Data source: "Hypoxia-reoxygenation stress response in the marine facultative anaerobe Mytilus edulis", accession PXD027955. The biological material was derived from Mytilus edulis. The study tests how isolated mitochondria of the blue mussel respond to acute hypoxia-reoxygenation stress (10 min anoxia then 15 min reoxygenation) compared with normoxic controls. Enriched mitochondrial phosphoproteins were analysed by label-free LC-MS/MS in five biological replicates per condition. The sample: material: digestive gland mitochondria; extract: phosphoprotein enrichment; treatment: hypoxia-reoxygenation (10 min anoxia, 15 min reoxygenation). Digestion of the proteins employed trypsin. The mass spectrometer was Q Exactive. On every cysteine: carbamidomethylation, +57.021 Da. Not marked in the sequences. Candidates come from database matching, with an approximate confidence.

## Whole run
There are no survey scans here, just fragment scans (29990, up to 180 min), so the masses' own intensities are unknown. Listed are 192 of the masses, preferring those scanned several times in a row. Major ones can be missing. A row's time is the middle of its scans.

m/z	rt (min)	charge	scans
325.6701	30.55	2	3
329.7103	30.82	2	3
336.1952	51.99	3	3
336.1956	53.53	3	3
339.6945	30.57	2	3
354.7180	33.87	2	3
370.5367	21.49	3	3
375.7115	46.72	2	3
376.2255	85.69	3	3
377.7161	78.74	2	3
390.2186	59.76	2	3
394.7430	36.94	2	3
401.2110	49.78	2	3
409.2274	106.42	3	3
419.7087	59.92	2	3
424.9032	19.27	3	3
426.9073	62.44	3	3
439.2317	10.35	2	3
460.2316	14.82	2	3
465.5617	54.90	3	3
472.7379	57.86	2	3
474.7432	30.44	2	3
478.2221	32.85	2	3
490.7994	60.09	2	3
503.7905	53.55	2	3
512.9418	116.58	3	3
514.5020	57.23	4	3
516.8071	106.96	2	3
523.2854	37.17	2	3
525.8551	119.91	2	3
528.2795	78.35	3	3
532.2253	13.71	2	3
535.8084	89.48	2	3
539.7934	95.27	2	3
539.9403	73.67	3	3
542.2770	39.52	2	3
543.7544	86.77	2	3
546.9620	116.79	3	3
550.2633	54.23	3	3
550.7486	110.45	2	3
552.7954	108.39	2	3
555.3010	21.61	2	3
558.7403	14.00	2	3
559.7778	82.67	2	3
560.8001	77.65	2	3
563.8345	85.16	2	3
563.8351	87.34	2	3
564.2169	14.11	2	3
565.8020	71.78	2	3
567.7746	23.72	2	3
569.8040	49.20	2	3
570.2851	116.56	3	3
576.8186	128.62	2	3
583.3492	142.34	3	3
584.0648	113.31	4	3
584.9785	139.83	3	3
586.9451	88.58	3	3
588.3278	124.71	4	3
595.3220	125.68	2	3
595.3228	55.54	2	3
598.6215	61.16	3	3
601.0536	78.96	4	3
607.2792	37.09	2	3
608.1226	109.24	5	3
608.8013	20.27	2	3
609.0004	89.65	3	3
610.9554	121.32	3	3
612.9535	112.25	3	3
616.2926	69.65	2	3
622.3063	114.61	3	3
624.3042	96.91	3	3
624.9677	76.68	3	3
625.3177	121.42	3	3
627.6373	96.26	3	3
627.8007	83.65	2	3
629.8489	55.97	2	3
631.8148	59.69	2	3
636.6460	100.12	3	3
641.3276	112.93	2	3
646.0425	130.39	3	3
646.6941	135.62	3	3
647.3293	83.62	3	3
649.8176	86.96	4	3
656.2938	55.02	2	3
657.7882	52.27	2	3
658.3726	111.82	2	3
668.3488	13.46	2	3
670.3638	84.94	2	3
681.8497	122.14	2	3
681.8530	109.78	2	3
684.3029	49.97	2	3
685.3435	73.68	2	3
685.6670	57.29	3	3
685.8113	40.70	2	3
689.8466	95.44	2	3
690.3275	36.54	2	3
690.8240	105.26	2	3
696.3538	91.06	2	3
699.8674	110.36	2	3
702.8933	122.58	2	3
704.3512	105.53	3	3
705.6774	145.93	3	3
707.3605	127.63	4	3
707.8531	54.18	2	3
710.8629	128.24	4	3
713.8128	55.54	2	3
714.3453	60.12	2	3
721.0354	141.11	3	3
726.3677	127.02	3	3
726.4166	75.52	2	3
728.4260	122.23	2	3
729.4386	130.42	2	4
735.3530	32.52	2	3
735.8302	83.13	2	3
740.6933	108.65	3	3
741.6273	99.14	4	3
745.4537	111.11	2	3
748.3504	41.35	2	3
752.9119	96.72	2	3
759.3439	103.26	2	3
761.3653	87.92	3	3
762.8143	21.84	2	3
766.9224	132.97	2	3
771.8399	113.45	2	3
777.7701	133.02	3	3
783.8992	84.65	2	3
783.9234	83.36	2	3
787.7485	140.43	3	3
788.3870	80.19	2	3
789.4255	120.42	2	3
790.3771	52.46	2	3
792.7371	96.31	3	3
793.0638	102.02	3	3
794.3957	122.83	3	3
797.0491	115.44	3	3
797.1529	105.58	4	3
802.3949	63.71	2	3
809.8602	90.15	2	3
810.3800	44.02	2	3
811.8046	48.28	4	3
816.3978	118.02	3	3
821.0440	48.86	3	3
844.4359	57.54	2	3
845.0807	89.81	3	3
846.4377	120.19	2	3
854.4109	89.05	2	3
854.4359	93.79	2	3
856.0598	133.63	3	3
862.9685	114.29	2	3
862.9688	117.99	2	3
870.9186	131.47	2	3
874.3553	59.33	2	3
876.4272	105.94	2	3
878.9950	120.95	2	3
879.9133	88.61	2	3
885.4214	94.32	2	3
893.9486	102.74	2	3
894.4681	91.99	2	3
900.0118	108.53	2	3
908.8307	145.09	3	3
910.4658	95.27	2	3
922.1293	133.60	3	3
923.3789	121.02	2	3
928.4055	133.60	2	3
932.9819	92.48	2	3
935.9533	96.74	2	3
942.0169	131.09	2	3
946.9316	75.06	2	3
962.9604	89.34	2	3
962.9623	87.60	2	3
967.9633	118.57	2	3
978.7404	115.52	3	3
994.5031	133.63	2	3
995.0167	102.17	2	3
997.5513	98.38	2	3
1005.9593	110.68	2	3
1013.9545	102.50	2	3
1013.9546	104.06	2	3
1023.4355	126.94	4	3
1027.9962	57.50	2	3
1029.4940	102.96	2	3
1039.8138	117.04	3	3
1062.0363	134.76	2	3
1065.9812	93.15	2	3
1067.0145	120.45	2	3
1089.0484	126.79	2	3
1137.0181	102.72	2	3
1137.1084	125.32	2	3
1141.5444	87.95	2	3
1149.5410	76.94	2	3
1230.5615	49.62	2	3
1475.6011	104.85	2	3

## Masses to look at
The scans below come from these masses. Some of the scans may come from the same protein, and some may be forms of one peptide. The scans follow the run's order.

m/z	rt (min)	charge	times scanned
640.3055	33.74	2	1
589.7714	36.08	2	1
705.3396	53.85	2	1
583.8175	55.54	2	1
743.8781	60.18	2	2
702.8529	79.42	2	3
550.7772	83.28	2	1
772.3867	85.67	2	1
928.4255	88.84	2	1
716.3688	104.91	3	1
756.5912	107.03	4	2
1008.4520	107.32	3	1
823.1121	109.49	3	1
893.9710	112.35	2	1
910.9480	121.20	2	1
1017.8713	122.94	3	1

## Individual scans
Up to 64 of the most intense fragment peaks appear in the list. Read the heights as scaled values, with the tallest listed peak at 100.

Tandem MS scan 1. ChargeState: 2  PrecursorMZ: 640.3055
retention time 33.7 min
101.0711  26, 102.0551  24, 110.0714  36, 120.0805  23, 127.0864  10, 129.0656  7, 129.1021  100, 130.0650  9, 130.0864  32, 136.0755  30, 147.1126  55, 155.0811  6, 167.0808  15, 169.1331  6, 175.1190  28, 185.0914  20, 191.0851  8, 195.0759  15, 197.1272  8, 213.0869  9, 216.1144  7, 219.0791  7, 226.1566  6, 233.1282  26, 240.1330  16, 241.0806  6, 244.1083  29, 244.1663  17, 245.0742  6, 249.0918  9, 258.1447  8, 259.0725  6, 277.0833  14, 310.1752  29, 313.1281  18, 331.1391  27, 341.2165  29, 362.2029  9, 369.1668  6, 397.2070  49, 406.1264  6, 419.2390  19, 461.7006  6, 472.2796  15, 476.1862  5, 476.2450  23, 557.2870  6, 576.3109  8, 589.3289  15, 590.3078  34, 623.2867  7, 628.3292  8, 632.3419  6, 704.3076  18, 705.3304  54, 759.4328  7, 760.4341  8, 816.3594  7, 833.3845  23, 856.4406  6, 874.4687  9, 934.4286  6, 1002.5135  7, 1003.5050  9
Likeliest peptide: M[Oxidation]EENGLINSQK selected as M+1
Assignment confidence: probable
Matched peaks: imm Q = 101.0711 | imm E = 102.0551 | y1-H2O = 129.1021 | y1-NH3 = 130.0864 | y1 = 147.1126 | b2-CH4SO = 213.0869 | a2 = 249.0918 | y2-NH3 = 258.1447 | b2-H2O = 259.0725 | b2 = 277.0833 | y3 = 362.2029 | b3 = 406.1264 | y4 = 476.2450 | y5 = 589.3289 | y7 = 759.4328 | y7 M+1 = 760.4341 | y9 = 1002.5135

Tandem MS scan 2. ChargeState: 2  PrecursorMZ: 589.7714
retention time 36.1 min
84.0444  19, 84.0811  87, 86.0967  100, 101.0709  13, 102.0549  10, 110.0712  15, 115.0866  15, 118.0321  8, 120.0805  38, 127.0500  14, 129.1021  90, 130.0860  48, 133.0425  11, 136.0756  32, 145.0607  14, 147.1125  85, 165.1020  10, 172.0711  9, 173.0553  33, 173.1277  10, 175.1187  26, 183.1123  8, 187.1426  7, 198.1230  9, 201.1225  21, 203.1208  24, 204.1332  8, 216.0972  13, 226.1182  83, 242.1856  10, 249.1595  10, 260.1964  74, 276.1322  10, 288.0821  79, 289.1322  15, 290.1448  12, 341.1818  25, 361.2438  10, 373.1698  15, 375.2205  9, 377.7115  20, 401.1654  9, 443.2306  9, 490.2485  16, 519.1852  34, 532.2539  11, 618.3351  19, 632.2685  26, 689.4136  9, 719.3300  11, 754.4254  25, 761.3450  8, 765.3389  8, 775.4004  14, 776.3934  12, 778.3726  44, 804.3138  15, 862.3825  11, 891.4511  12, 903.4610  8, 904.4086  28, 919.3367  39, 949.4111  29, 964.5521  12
Likeliest peptide: KYSM[Oxidation]YDDLK
Assignment confidence: probable
Matched peaks: imm K-NH3 = 84.0811 | imm L/I = 86.0967 | y1-H2O = 129.1021 | y1-NH3 = 130.0860 | imm Y = 136.0756 | y1 = 147.1125 | y2-H2O = 242.1856 | y2 = 260.1964 | y3 = 375.2205 | y4 = 490.2485 | b6 = 804.3138 | b7 = 919.3367

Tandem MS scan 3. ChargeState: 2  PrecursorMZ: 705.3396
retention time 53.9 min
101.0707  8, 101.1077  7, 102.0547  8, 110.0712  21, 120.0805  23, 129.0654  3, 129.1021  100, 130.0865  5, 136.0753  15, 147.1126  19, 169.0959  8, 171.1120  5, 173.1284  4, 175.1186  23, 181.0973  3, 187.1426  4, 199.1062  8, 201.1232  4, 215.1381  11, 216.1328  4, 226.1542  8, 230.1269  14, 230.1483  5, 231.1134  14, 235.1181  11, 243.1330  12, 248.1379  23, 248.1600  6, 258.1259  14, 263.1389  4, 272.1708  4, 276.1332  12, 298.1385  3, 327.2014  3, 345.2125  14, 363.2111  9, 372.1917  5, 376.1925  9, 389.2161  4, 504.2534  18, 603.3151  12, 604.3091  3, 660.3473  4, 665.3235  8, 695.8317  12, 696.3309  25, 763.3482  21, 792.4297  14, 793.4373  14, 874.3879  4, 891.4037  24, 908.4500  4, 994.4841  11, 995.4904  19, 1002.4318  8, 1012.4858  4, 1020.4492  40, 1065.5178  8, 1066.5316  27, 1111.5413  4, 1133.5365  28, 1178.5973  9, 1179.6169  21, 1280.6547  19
Likeliest peptide: QFIEQCVQNSR selected as M+1
Assignment confidence: secure
Matched peaks: a1 = 101.0707 | imm E = 102.0547 | imm F = 120.0805 | y1 = 175.1186 | a2 = 248.1379 | b2-H2O = 258.1259 | b2 = 276.1332 | b3-NH3 = 372.1917 | y3 = 376.1925 | b3 = 389.2161 | y4 = 504.2534 | y5 = 603.3151 | precursor-H2O++ = 695.8317 | precursor-H2O++ M+1 = 696.3309 | y6 = 763.3482 | y7-NH3 = 874.3879 | y7 = 891.4037 | y8-H2O = 1002.4318 | y8 = 1020.4492 | y9 = 1133.5365

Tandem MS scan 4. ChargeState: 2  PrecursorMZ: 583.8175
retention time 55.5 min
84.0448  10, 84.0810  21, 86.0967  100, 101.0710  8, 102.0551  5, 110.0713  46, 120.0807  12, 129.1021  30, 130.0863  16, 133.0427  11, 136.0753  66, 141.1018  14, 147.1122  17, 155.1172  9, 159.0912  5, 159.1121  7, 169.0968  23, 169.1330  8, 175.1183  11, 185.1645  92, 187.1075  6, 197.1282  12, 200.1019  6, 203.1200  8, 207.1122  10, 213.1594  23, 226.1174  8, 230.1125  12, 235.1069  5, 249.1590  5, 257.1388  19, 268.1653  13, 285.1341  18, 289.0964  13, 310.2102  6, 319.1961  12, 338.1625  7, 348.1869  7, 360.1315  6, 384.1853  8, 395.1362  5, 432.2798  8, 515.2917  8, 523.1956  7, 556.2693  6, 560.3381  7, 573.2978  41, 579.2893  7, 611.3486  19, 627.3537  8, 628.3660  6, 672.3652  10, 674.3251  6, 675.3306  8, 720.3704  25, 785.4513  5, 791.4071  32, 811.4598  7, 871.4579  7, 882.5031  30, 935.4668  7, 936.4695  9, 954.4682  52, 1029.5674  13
Likeliest peptide: VLYACQLTAK
Assignment confidence: probable
Matched peaks: imm Q-NH3 = 84.0448 | imm K-NH3 = 84.0810 | imm L/I = 86.0967 | imm Q = 101.0710 | y1-H2O = 129.1021 | y1-NH3 = 130.0863 | imm C(cam) = 133.0427 | imm Y = 136.0753 | y1 = 147.1122 | a2 = 185.1645 | internal YA-CO = 207.1122 | b2 = 213.1594 | internal YA = 235.1069 | internal CQ = 289.0964 | y3 = 319.1961 | internal ACQ = 360.1315 | internal YAC = 395.1362 | y4 = 432.2798 | internal YACQ = 523.1956 | y5 = 560.3381 | y6 = 720.3704 | y7 = 791.4071 | y8 = 954.4682
Probably mixed in: HFATVPIPER, 2+, precursor 583.82. Ions: y1 = 175.1183 | b2 = 285.1341 | y5 = 611.3486 | y7 = 811.4598 | y8 = 882.5031 | y9 = 1029.5674

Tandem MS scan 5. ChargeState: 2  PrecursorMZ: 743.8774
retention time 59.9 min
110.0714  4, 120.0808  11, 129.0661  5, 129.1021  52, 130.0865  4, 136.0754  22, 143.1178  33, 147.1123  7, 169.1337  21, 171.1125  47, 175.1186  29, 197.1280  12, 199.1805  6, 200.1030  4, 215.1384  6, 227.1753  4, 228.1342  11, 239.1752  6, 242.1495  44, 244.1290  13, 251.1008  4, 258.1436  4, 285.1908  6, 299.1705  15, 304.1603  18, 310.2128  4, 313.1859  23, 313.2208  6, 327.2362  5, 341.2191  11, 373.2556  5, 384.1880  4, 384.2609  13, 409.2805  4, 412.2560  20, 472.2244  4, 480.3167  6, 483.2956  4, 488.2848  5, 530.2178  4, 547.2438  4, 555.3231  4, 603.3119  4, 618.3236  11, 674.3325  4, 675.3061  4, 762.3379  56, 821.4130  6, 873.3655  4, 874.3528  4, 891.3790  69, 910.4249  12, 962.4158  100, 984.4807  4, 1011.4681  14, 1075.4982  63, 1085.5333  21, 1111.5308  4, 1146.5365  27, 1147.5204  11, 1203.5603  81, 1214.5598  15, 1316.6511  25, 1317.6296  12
Likeliest peptide: AVIGALAESQNEER
Assignment confidence: secure
Matched peaks: internal GA = 129.0661 | a2 = 143.1178 | b2 = 171.1125 | y1 = 175.1186 | internal IGA = 242.1495 | y2 = 304.1603 | internal GALA = 313.1859 | a4 = 313.2208 | b4 = 341.2191 | a5 = 384.2609 | b5 = 412.2560 | y4-NH3 = 530.2178 | y4 = 547.2438 | y5 = 675.3061 | y6 = 762.3379 | y7-H2O = 873.3655 | y7-NH3 = 874.3528 | y7 = 891.3790 | y8 = 962.4158 | y9 = 1075.4982 | y10 = 1146.5365 | y11 = 1203.5603 | y12 = 1316.6511
Probably mixed in: SGKETYFADDVVR, 2+, precursor 743.86. Ions: y3 = 373.2556 | y4 = 488.2848 | y5 = 603.3119 | y7 = 821.4130 | y8 = 984.4807 | y10 = 1214.5598

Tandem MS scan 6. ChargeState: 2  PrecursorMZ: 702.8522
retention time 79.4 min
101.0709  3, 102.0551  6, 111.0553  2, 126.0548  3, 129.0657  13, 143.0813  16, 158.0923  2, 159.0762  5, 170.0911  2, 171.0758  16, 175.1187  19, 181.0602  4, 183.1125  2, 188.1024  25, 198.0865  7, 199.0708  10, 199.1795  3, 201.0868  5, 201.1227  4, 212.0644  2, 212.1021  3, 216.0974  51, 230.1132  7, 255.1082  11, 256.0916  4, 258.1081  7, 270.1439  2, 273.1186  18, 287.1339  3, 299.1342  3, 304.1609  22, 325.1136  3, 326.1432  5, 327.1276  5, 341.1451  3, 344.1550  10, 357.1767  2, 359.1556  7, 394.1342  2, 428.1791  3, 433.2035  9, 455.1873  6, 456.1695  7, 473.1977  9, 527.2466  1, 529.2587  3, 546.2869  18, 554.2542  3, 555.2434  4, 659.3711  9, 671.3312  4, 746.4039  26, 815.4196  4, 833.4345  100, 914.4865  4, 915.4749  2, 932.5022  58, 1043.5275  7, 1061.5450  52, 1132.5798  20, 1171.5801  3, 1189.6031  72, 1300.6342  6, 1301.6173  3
Likeliest peptide: NTGAEVSSILEER
Assignment confidence: secure
Matched peaks: internal GA-CO = 101.0709 | imm E = 102.0551 | internal GA = 129.0657 | y1-NH3 = 158.0923 | internal TG = 159.0762 | y1 = 175.1187 | internal SI-H2O = 183.1125 | a2 = 188.1024 | b2-H2O = 198.0865 | b2-NH3 = 199.0708 | internal AE = 201.0868 | internal SI = 201.1227 | internal TGA-H2O = 212.1021 | b2 = 216.0974 | internal TGA = 230.1132 | b3-H2O = 255.1082 | b3-NH3 = 256.0916 | internal GAE = 258.1081 | b3 = 273.1186 | y2-NH3 = 287.1339 | y2 = 304.1609 | b4-H2O = 326.1432 | b4-NH3 = 327.1276 | b4 = 344.1550 | internal GAEV = 357.1767 | internal TGAE = 359.1556 | y3 = 433.2035 | b5-H2O = 455.1873 | b5-NH3 = 456.1695 | b5 = 473.1977 | y4-NH3 = 529.2587 | y4 = 546.2869 | b6-H2O = 554.2542 | b6-NH3 = 555.2434 | y5 = 659.3711 | y6 = 746.4039 | y7-H2O = 815.4196 | y7 = 833.4345 | y8-H2O = 914.4865 | y8-NH3 = 915.4749 | y8 = 932.5022 | y9-H2O = 1043.5275 | y9 = 1061.5450 | y10 = 1132.5798 | y11 = 1189.6031

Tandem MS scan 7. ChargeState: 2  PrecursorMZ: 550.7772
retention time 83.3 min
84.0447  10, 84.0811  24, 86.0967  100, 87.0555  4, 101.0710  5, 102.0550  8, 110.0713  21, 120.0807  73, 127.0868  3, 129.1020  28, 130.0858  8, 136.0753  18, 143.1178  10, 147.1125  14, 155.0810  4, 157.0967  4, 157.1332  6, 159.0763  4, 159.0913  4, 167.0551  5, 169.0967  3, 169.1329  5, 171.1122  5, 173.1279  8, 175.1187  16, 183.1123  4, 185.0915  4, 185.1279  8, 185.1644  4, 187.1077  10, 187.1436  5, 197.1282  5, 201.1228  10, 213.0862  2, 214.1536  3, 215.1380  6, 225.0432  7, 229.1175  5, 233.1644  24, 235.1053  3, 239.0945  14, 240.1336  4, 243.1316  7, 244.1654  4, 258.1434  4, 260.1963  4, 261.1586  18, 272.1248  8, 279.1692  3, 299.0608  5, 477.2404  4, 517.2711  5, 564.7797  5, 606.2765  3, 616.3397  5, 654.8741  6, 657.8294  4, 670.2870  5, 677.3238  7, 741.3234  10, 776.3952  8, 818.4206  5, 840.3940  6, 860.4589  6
Likeliest peptide: FLVAFM[Oxidation]DNK
Assignment confidence: secure
Matched peaks: imm K-NH3 = 84.0811 | imm L/I = 86.0967 | imm N = 87.0555 | imm F = 120.0807 | y1-H2O = 129.1020 | y1-NH3 = 130.0858 | internal VA-CO = 143.1178 | y1 = 147.1125 | internal VA = 171.1122 | a2 = 233.1644 | b2 = 261.1586 | y8++ = 477.2404 | y5 = 670.2870 | y6-CH4SO = 677.3238 | y6 = 741.3234 | y7-CH4SO = 776.3952 | b7 = 840.3940

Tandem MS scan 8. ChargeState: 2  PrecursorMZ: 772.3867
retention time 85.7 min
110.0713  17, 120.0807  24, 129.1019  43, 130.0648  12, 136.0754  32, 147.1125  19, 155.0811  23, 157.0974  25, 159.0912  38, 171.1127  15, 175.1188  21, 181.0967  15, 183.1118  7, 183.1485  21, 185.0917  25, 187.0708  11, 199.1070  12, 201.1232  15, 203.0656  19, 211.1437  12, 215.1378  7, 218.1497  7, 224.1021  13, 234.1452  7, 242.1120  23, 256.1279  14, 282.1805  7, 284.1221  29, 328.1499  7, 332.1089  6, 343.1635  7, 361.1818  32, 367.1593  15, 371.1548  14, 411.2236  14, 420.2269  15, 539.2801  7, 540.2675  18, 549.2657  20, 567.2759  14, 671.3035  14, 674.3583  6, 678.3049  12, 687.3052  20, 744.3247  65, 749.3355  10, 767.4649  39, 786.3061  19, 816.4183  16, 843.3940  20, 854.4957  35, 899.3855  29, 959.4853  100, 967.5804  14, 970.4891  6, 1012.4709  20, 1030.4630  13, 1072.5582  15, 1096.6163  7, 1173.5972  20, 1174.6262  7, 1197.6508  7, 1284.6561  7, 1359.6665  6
Likeliest peptide: SPGETLPIAEEMAAK
Assignment confidence: secure
Matched peaks: y1-H2O = 129.1019 | y1 = 147.1125 | a2 = 157.0974 | b2 = 185.0917 | y2-NH3 = 201.1232 | y2 = 218.1497 | b3-H2O = 224.1021 | b3 = 242.1120 | internal PIA = 282.1805 | internal PGE = 284.1221 | b4 = 371.1548 | internal PIAE = 411.2236 | y4 = 420.2269 | y5 = 549.2657 | b6-H2O = 567.2759 | internal PIAEEM = 671.3035 | y6 = 678.3049 | y7 = 749.3355 | y9 = 959.4853 | y10 = 1072.5582 | y11 = 1173.5972 | y12-H2O = 1284.6561 | y13 = 1359.6665

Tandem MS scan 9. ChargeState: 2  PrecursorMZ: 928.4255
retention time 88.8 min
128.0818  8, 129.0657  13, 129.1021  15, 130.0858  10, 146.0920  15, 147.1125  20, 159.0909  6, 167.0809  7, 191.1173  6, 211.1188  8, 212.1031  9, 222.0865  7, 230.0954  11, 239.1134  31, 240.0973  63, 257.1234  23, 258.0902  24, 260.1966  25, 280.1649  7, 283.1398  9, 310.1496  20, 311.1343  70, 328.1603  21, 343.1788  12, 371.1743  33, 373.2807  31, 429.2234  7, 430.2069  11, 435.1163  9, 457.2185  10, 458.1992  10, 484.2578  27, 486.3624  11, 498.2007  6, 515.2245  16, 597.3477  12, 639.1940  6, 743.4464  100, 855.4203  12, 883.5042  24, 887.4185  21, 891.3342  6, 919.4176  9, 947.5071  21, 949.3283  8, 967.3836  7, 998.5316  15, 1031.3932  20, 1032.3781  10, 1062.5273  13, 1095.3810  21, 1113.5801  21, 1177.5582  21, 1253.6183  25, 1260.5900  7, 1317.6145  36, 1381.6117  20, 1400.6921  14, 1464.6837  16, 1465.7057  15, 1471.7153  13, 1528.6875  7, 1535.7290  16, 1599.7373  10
Likeliest peptide: QQAFGM[Oxidation]DDGM[Oxidation]PCILLK
Assignment confidence: secure
Matched peaks: y1-H2O = 129.1021 | y1-NH3 = 130.0858 | y1 = 147.1125 | internal PC-CO = 230.0954 | b2-H2O = 239.1134 | b2-NH3 = 240.0973 | b2 = 257.1234 | internal PC = 258.0902 | y2 = 260.1966 | b3-H2O = 310.1496 | b3-NH3 = 311.1343 | b3 = 328.1603 | internal PCI = 371.1743 | y3 = 373.2807 | internal GM[Oxidation]DD = 435.1163 | b4-H2O = 457.2185 | b4-NH3 = 458.1992 | internal PCIL = 484.2578 | y4 = 486.3624 | b5-NH3 = 515.2245 | y6 = 743.4464 | y8-CH4SO = 883.5042 | b8-H2O = 891.3342 | precursor-H2O++ = 919.4176 | y8 = 947.5071 | b9-NH3 = 949.3283 | y9-CH4SO = 998.5316 | y9 = 1062.5273 | b10-H2O = 1095.3810 | y10 = 1177.5582 | y11-CH4SO = 1260.5900 | y12-CH4SO = 1317.6145 | y12 = 1381.6117 | y13-CH4SO = 1464.6837 | y13 = 1528.6875 | y14-CH4SO = 1535.7290

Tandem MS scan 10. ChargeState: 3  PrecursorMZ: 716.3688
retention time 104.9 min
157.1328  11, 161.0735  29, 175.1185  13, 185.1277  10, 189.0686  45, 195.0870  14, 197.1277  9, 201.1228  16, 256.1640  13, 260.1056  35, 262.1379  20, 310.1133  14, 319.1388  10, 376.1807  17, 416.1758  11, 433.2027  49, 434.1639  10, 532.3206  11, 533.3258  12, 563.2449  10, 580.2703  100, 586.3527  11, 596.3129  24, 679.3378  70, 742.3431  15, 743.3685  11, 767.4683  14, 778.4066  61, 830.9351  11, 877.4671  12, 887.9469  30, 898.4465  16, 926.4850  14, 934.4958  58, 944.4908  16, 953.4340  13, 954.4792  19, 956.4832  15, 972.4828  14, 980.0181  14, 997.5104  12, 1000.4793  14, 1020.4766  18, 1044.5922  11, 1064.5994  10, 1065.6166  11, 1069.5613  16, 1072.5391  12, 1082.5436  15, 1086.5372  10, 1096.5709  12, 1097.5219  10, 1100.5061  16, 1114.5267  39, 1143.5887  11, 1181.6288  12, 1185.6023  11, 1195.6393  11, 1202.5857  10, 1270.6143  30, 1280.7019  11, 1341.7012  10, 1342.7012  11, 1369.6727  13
Likeliest peptide: GMALNLERDNVGVVVFGNDK
Assignment confidence: secure
Matched peaks: internal AL-CO = 157.1328 | a2 = 161.0735 | internal AL = 185.1277 | b2 = 189.0686 | internal VGV = 256.1640 | b3 = 260.1056 | y2 = 262.1379 | internal FGN = 319.1388 | y3 = 376.1807 | y4-NH3 = 416.1758 | y4 = 433.2027 | internal FGND = 434.1639 | y5-NH3 = 563.2449 | y5 = 580.2703 | y6 = 679.3378 | y7 = 778.4066 | y15++ = 830.9351 | y8 = 877.4671 | y16++ = 887.9469 | y9 = 934.4958 | y17++ = 944.4908 | a9 = 972.4828 | y18++ = 980.0181 | b9 = 1000.4793 | a10 = 1086.5372 | b10 = 1114.5267 | b12 = 1270.6143 | b13 = 1369.6727

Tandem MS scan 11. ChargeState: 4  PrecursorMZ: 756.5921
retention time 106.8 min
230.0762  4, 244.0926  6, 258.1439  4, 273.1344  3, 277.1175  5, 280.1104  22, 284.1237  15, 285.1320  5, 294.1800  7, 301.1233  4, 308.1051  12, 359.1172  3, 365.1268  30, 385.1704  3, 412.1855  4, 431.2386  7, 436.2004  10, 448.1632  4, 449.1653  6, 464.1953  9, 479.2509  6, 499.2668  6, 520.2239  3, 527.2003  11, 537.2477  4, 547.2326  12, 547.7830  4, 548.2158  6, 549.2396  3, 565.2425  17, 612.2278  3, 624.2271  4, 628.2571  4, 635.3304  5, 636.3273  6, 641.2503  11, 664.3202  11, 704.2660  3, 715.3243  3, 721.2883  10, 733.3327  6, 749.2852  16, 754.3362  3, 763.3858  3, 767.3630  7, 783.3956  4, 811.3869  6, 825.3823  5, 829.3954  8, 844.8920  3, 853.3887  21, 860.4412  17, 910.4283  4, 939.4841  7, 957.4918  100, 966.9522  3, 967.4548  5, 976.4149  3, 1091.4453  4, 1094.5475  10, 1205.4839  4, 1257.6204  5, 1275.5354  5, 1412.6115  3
Likeliest peptide: CFGVTPADQDNIGDFEYHPPQGFHFK
Assignment confidence: secure
Matched peaks: internal DN = 230.0762 | internal DQ = 244.0926 | internal GVT = 258.1439 | internal FE = 277.1175 | a2 = 280.1104 | internal PAD = 284.1237 | internal FH = 285.1320 | y2 = 294.1800 | b2 = 308.1051 | internal DQD = 359.1172 | b3 = 365.1268 | internal TPAD = 385.1704 | y3 = 431.2386 | a4 = 436.2004 | internal GDFE = 449.1653 | b4 = 464.1953 | y8++ = 479.2509 | a5 = 537.2477 | b5-H2O = 547.2326 | y9++ = 547.7830 | b5 = 565.2425 | y5 = 635.3304 | internal PADQDN = 641.2503 | internal PPQGFH = 664.3202 | b7-H2O = 715.3243 | b7 = 733.3327 | y6 = 763.3858 | y12++ = 767.3630 | y14++ = 853.3887 | y7 = 860.4412 | y8 = 957.4918 | y16++ = 966.9522 | y16++ M+1 = 967.4548 | b9 = 976.4149 | b10 = 1091.4453 | y9 = 1094.5475 | b11 = 1205.4839 | y10 = 1257.6204

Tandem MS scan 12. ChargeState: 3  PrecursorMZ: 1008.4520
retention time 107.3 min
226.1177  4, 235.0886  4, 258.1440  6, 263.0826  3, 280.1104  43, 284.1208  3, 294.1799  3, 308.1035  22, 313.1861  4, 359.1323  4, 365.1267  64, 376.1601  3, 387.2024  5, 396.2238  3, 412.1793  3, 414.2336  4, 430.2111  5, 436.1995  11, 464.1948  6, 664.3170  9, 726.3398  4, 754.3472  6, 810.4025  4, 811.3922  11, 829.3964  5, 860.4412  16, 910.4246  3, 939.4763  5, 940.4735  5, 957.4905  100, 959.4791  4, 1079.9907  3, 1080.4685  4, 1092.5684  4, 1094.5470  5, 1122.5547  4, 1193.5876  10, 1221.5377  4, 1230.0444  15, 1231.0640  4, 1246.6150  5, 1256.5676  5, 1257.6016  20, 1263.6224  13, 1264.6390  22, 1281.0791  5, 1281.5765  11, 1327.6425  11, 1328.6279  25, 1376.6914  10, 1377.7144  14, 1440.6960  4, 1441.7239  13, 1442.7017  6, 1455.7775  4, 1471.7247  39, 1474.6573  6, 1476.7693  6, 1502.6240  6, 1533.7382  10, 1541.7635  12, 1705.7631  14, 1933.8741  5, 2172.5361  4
Same neutral mass as scan 11, at another charge. Shared peaks include that scan's b2, b3, b4, y2, y7, y8, y9 and y10.
Likeliest peptide: CFGVTPADQDNIGDFEYHPPQGFHFK
Assignment confidence: probable
Matched peaks: internal PQ = 226.1177 | internal GVT = 258.1440 | a2 = 280.1104 | internal PAD = 284.1208 | y2 = 294.1799 | b2 = 308.1035 | b3 = 365.1267 | internal PADQ = 412.1793 | a4 = 436.1995 | b4 = 464.1948 | internal PPQGFH = 664.3170 | y7 = 860.4412 | y8-NH3 = 940.4735 | y8 = 957.4905 | y18-NH3++ = 1079.9907 | y9 = 1094.5470 | y21-NH3++ = 1221.5377 | y21++ = 1230.0444 | y10 = 1257.6016 | y12 = 1533.7382 | y14 = 1705.7631

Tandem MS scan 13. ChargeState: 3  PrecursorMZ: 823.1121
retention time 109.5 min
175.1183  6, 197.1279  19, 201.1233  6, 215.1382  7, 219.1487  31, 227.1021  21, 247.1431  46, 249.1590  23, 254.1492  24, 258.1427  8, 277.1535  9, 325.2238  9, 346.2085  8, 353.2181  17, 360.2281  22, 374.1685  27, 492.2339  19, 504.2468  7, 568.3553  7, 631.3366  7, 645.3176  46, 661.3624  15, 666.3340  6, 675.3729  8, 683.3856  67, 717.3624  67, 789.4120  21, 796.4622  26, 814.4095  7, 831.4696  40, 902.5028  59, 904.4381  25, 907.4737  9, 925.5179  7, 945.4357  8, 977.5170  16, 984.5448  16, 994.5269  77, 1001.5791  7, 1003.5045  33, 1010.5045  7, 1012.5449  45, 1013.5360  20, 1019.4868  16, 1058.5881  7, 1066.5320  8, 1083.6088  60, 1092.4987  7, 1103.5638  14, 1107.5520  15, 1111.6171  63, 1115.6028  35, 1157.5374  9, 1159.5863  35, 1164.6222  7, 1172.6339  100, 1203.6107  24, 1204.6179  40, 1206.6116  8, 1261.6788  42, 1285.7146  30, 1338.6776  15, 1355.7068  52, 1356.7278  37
Likeliest peptide: RQLGIDLESVPVGVVDNSELAQK selected as M+1
Assignment confidence: secure
Matched peaks: internal PVG = 254.1492 | y2-NH3 = 258.1427 | y3 = 346.2085 | internal VPVG = 353.2181 | b5 = 568.3553 | y6 = 675.3729 | b6 = 683.3856 | y7 = 789.4120 | b7 = 796.4622 | y8 = 904.4381 | b8 = 925.5179 | a9 = 984.5448 | b9-H2O = 994.5269 | y9 = 1003.5045 | b9 = 1012.5449 | b10 = 1111.6171 | y11 = 1159.5863 | y13-NH3 = 1338.6776 | y13 = 1355.7068

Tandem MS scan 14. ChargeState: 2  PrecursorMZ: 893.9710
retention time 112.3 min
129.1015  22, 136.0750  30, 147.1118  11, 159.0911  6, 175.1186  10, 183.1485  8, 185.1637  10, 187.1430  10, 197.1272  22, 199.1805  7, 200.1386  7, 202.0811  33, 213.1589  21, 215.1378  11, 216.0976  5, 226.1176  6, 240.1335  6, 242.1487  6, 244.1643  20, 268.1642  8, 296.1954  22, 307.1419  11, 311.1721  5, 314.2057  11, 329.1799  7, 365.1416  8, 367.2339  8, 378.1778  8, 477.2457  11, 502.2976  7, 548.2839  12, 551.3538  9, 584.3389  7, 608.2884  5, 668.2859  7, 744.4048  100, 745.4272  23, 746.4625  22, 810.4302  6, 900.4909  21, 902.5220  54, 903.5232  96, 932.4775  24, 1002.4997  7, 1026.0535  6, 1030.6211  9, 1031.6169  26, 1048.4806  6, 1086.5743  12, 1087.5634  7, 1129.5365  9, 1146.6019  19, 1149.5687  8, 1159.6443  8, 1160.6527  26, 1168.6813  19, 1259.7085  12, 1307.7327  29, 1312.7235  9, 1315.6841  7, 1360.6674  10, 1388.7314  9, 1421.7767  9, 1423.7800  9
Likeliest peptide: VLTLNCWGVPVAVACK
Assignment confidence: secure
Matched peaks: y1-H2O = 129.1015 | y1 = 147.1118 | imm W = 159.0911 | a2 = 185.1637 | b2 = 213.1589 | internal AVA = 242.1487 | internal PVA = 268.1642 | b3-H2O = 296.1954 | y2 = 307.1419 | internal TLN-H2O = 311.1721 | b3 = 314.2057 | internal TLN = 329.1799 | internal VPVA = 367.2339 | y3 = 378.1778 | y4 = 477.2457 | y5 = 548.2839 | y7 = 744.4048 | y9 = 900.4909 | y10 = 1086.5743

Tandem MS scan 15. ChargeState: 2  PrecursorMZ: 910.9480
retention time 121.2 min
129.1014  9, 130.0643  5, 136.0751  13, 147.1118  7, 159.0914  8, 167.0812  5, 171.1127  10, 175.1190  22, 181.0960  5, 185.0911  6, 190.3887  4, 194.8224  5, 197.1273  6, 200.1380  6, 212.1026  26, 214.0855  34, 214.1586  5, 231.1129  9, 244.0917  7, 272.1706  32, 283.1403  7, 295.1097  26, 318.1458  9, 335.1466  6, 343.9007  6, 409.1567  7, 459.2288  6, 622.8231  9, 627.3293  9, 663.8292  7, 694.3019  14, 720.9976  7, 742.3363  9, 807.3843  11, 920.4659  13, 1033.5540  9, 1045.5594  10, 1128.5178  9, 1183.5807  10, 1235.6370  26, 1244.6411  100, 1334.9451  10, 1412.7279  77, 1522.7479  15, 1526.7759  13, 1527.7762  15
Likeliest peptide: FM[Oxidation]NPAPNILIMVECR
Assignment confidence: secure
Matched peaks: y1 = 175.1190 | internal NP = 212.1026 | b2-CH4SO = 231.1129 | internal NPA = 283.1403 | b2 = 295.1097 | y2 = 335.1466 | b3 = 409.1567 | y10++ = 622.8231 | y5 = 694.3019 | y6 = 807.3843 | y7 = 920.4659 | y8 = 1033.5540 | y10 = 1244.6411 | y12 = 1412.7279 | y13 = 1526.7759 | y13 M+1 = 1527.7762

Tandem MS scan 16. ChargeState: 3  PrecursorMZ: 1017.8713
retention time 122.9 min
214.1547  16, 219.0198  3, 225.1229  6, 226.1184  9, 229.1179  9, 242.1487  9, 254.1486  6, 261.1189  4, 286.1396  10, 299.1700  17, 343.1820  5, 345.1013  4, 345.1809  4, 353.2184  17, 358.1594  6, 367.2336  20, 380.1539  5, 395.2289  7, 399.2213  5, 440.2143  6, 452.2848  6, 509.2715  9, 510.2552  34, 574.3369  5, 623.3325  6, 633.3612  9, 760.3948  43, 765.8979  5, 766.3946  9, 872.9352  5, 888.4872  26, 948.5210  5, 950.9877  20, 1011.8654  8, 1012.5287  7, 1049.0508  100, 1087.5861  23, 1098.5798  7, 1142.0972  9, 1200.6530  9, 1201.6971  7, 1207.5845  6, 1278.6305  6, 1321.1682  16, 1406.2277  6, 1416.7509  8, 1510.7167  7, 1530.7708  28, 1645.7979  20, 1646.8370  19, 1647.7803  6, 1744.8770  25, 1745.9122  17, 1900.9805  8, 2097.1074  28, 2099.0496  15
Likeliest peptide: QLGIDLESVPVGVVDNSELAQKGEQIASR
Assignment confidence: secure
Matched peaks: a2 = 214.1547 | b2-NH3 = 225.1229 | internal ID = 229.1179 | b2 = 242.1487 | internal PVG = 254.1486 | internal GID = 286.1396 | b3 = 299.1700 | y6-H2O++ = 343.1820 | internal VPVG = 353.2184 | internal DLE = 358.1594 | b4-NH3 = 395.2289 | internal LGID = 399.2213 | internal PVGVV = 452.2848 | b5-H2O = 509.2715 | b5-NH3 = 510.2552 | y5 = 574.3369 | b6-NH3 = 623.3325 | y7 = 760.3948 | y14++ = 765.8979 | y14++ M+1 = 766.3946 | y16++ = 872.9352 | y8 = 888.4872 | y18++ = 950.9877 | precursor-H2O+++ = 1011.8654 | y20++ = 1049.0508 | y10 = 1087.5861 | y21++ = 1098.5798 | y22++ = 1142.0972 | y11 = 1200.6530 | y13 = 1416.7509 | y14 = 1530.7708 | y15 = 1645.7979 | y16 = 1744.8770 | y18 = 1900.9805 | y20 = 2097.1074

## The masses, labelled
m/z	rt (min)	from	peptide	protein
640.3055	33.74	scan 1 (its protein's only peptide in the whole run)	M[Oxidation]EENGLINSQK selected as M+1	sphingomyelin phosphodiesterase (A0A8S3QSG2) (rests on one peptide)
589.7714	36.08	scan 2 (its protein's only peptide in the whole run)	KYSM[Oxidation]YDDLK	Suppressor of cytokine signaling 7 (A0A8S3RJ51) (rests on one peptide)
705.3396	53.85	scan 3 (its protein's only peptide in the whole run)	QFIEQCVQNSR selected as M+1	Suppressor of cytokine signaling 7 (A0A8S3RJ51) (rests on one peptide)
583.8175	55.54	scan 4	VLYACQLTAK	-
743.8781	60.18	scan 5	AVIGALAESQNEER	Large ribosomal subunit protein mL44 (A0A8S3UUI2)
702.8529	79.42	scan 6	NTGAEVSSILEER	ATP synthase subunit alpha (A0A8S3UNN8)
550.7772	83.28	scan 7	FLVAFM[Oxidation]DNK	IgGFc-binding protein N-terminal domain-containing protein (A0A8S3PQQ0)
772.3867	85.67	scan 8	SPGETLPIAEEMAAK	Large ribosomal subunit protein mL44 (A0A8S3UUI2)
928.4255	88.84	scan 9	QQAFGM[Oxidation]DDGM[Oxidation]PCILLK	ATP1B (A0A8S3R2X9)
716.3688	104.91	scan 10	GMALNLERDNVGVVVFGNDK	ATP synthase subunit alpha (A0A8S3UNN8)
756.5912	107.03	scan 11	CFGVTPADQDNIGDFEYHPPQGFHFK	ATP1B (A0A8S3R2X9)
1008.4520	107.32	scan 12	CFGVTPADQDNIGDFEYHPPQGFHFK	ATP1B (A0A8S3R2X9)
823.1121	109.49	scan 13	RQLGIDLESVPVGVVDNSELAQK selected as M+1	Large ribosomal subunit protein mL44 (A0A8S3UUI2)
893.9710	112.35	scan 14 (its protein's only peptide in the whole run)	VLTLNCWGVPVAVACK	sphingomyelin phosphodiesterase (A0A8S3QSG2) (rests on one peptide)
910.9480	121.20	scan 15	FM[Oxidation]NPAPNILIMVECR	ATP1B (A0A8S3R2X9)
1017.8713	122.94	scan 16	QLGIDLESVPVGVVDNSELAQKGEQIASR	Large ribosomal subunit protein mL44 (A0A8S3UUI2)

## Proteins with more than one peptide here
- Scans 1 and 14: 2 peptides of sphingomyelin phosphodiesterase (MEDL_12416, A0A8S3QSG2). These scans cover residues 5-20 and 373-383 of its 399 residues.
- Scans 2 and 3: 2 peptides of Suppressor of cytokine signaling 7 (MEDL_21286, A0A8S3RJ51). These scans cover residues 266-274 and 884-894 of its 971 residues.
- Scans 5, 8, 13 and 16: 4 peptides of Large ribosomal subunit protein mL44 (MEDL_56896, A0A8S3UUI2). These scans cover residues 84-113, 175-188 and 262-276 of its 322 residues.
- Scans 6 and 10: 2 peptides of ATP synthase subunit alpha (MEDL_55948, A0A8S3UNN8). These scans cover residues 44-56 and 103-122 of its 552 residues.
- Scans 9, 11, 12 and 15: 3 peptides of ATP1B (MEDL_16794, A0A8S3R2X9). These scans cover residues 180-195, 230-255 and 274-288 of its 312 residues.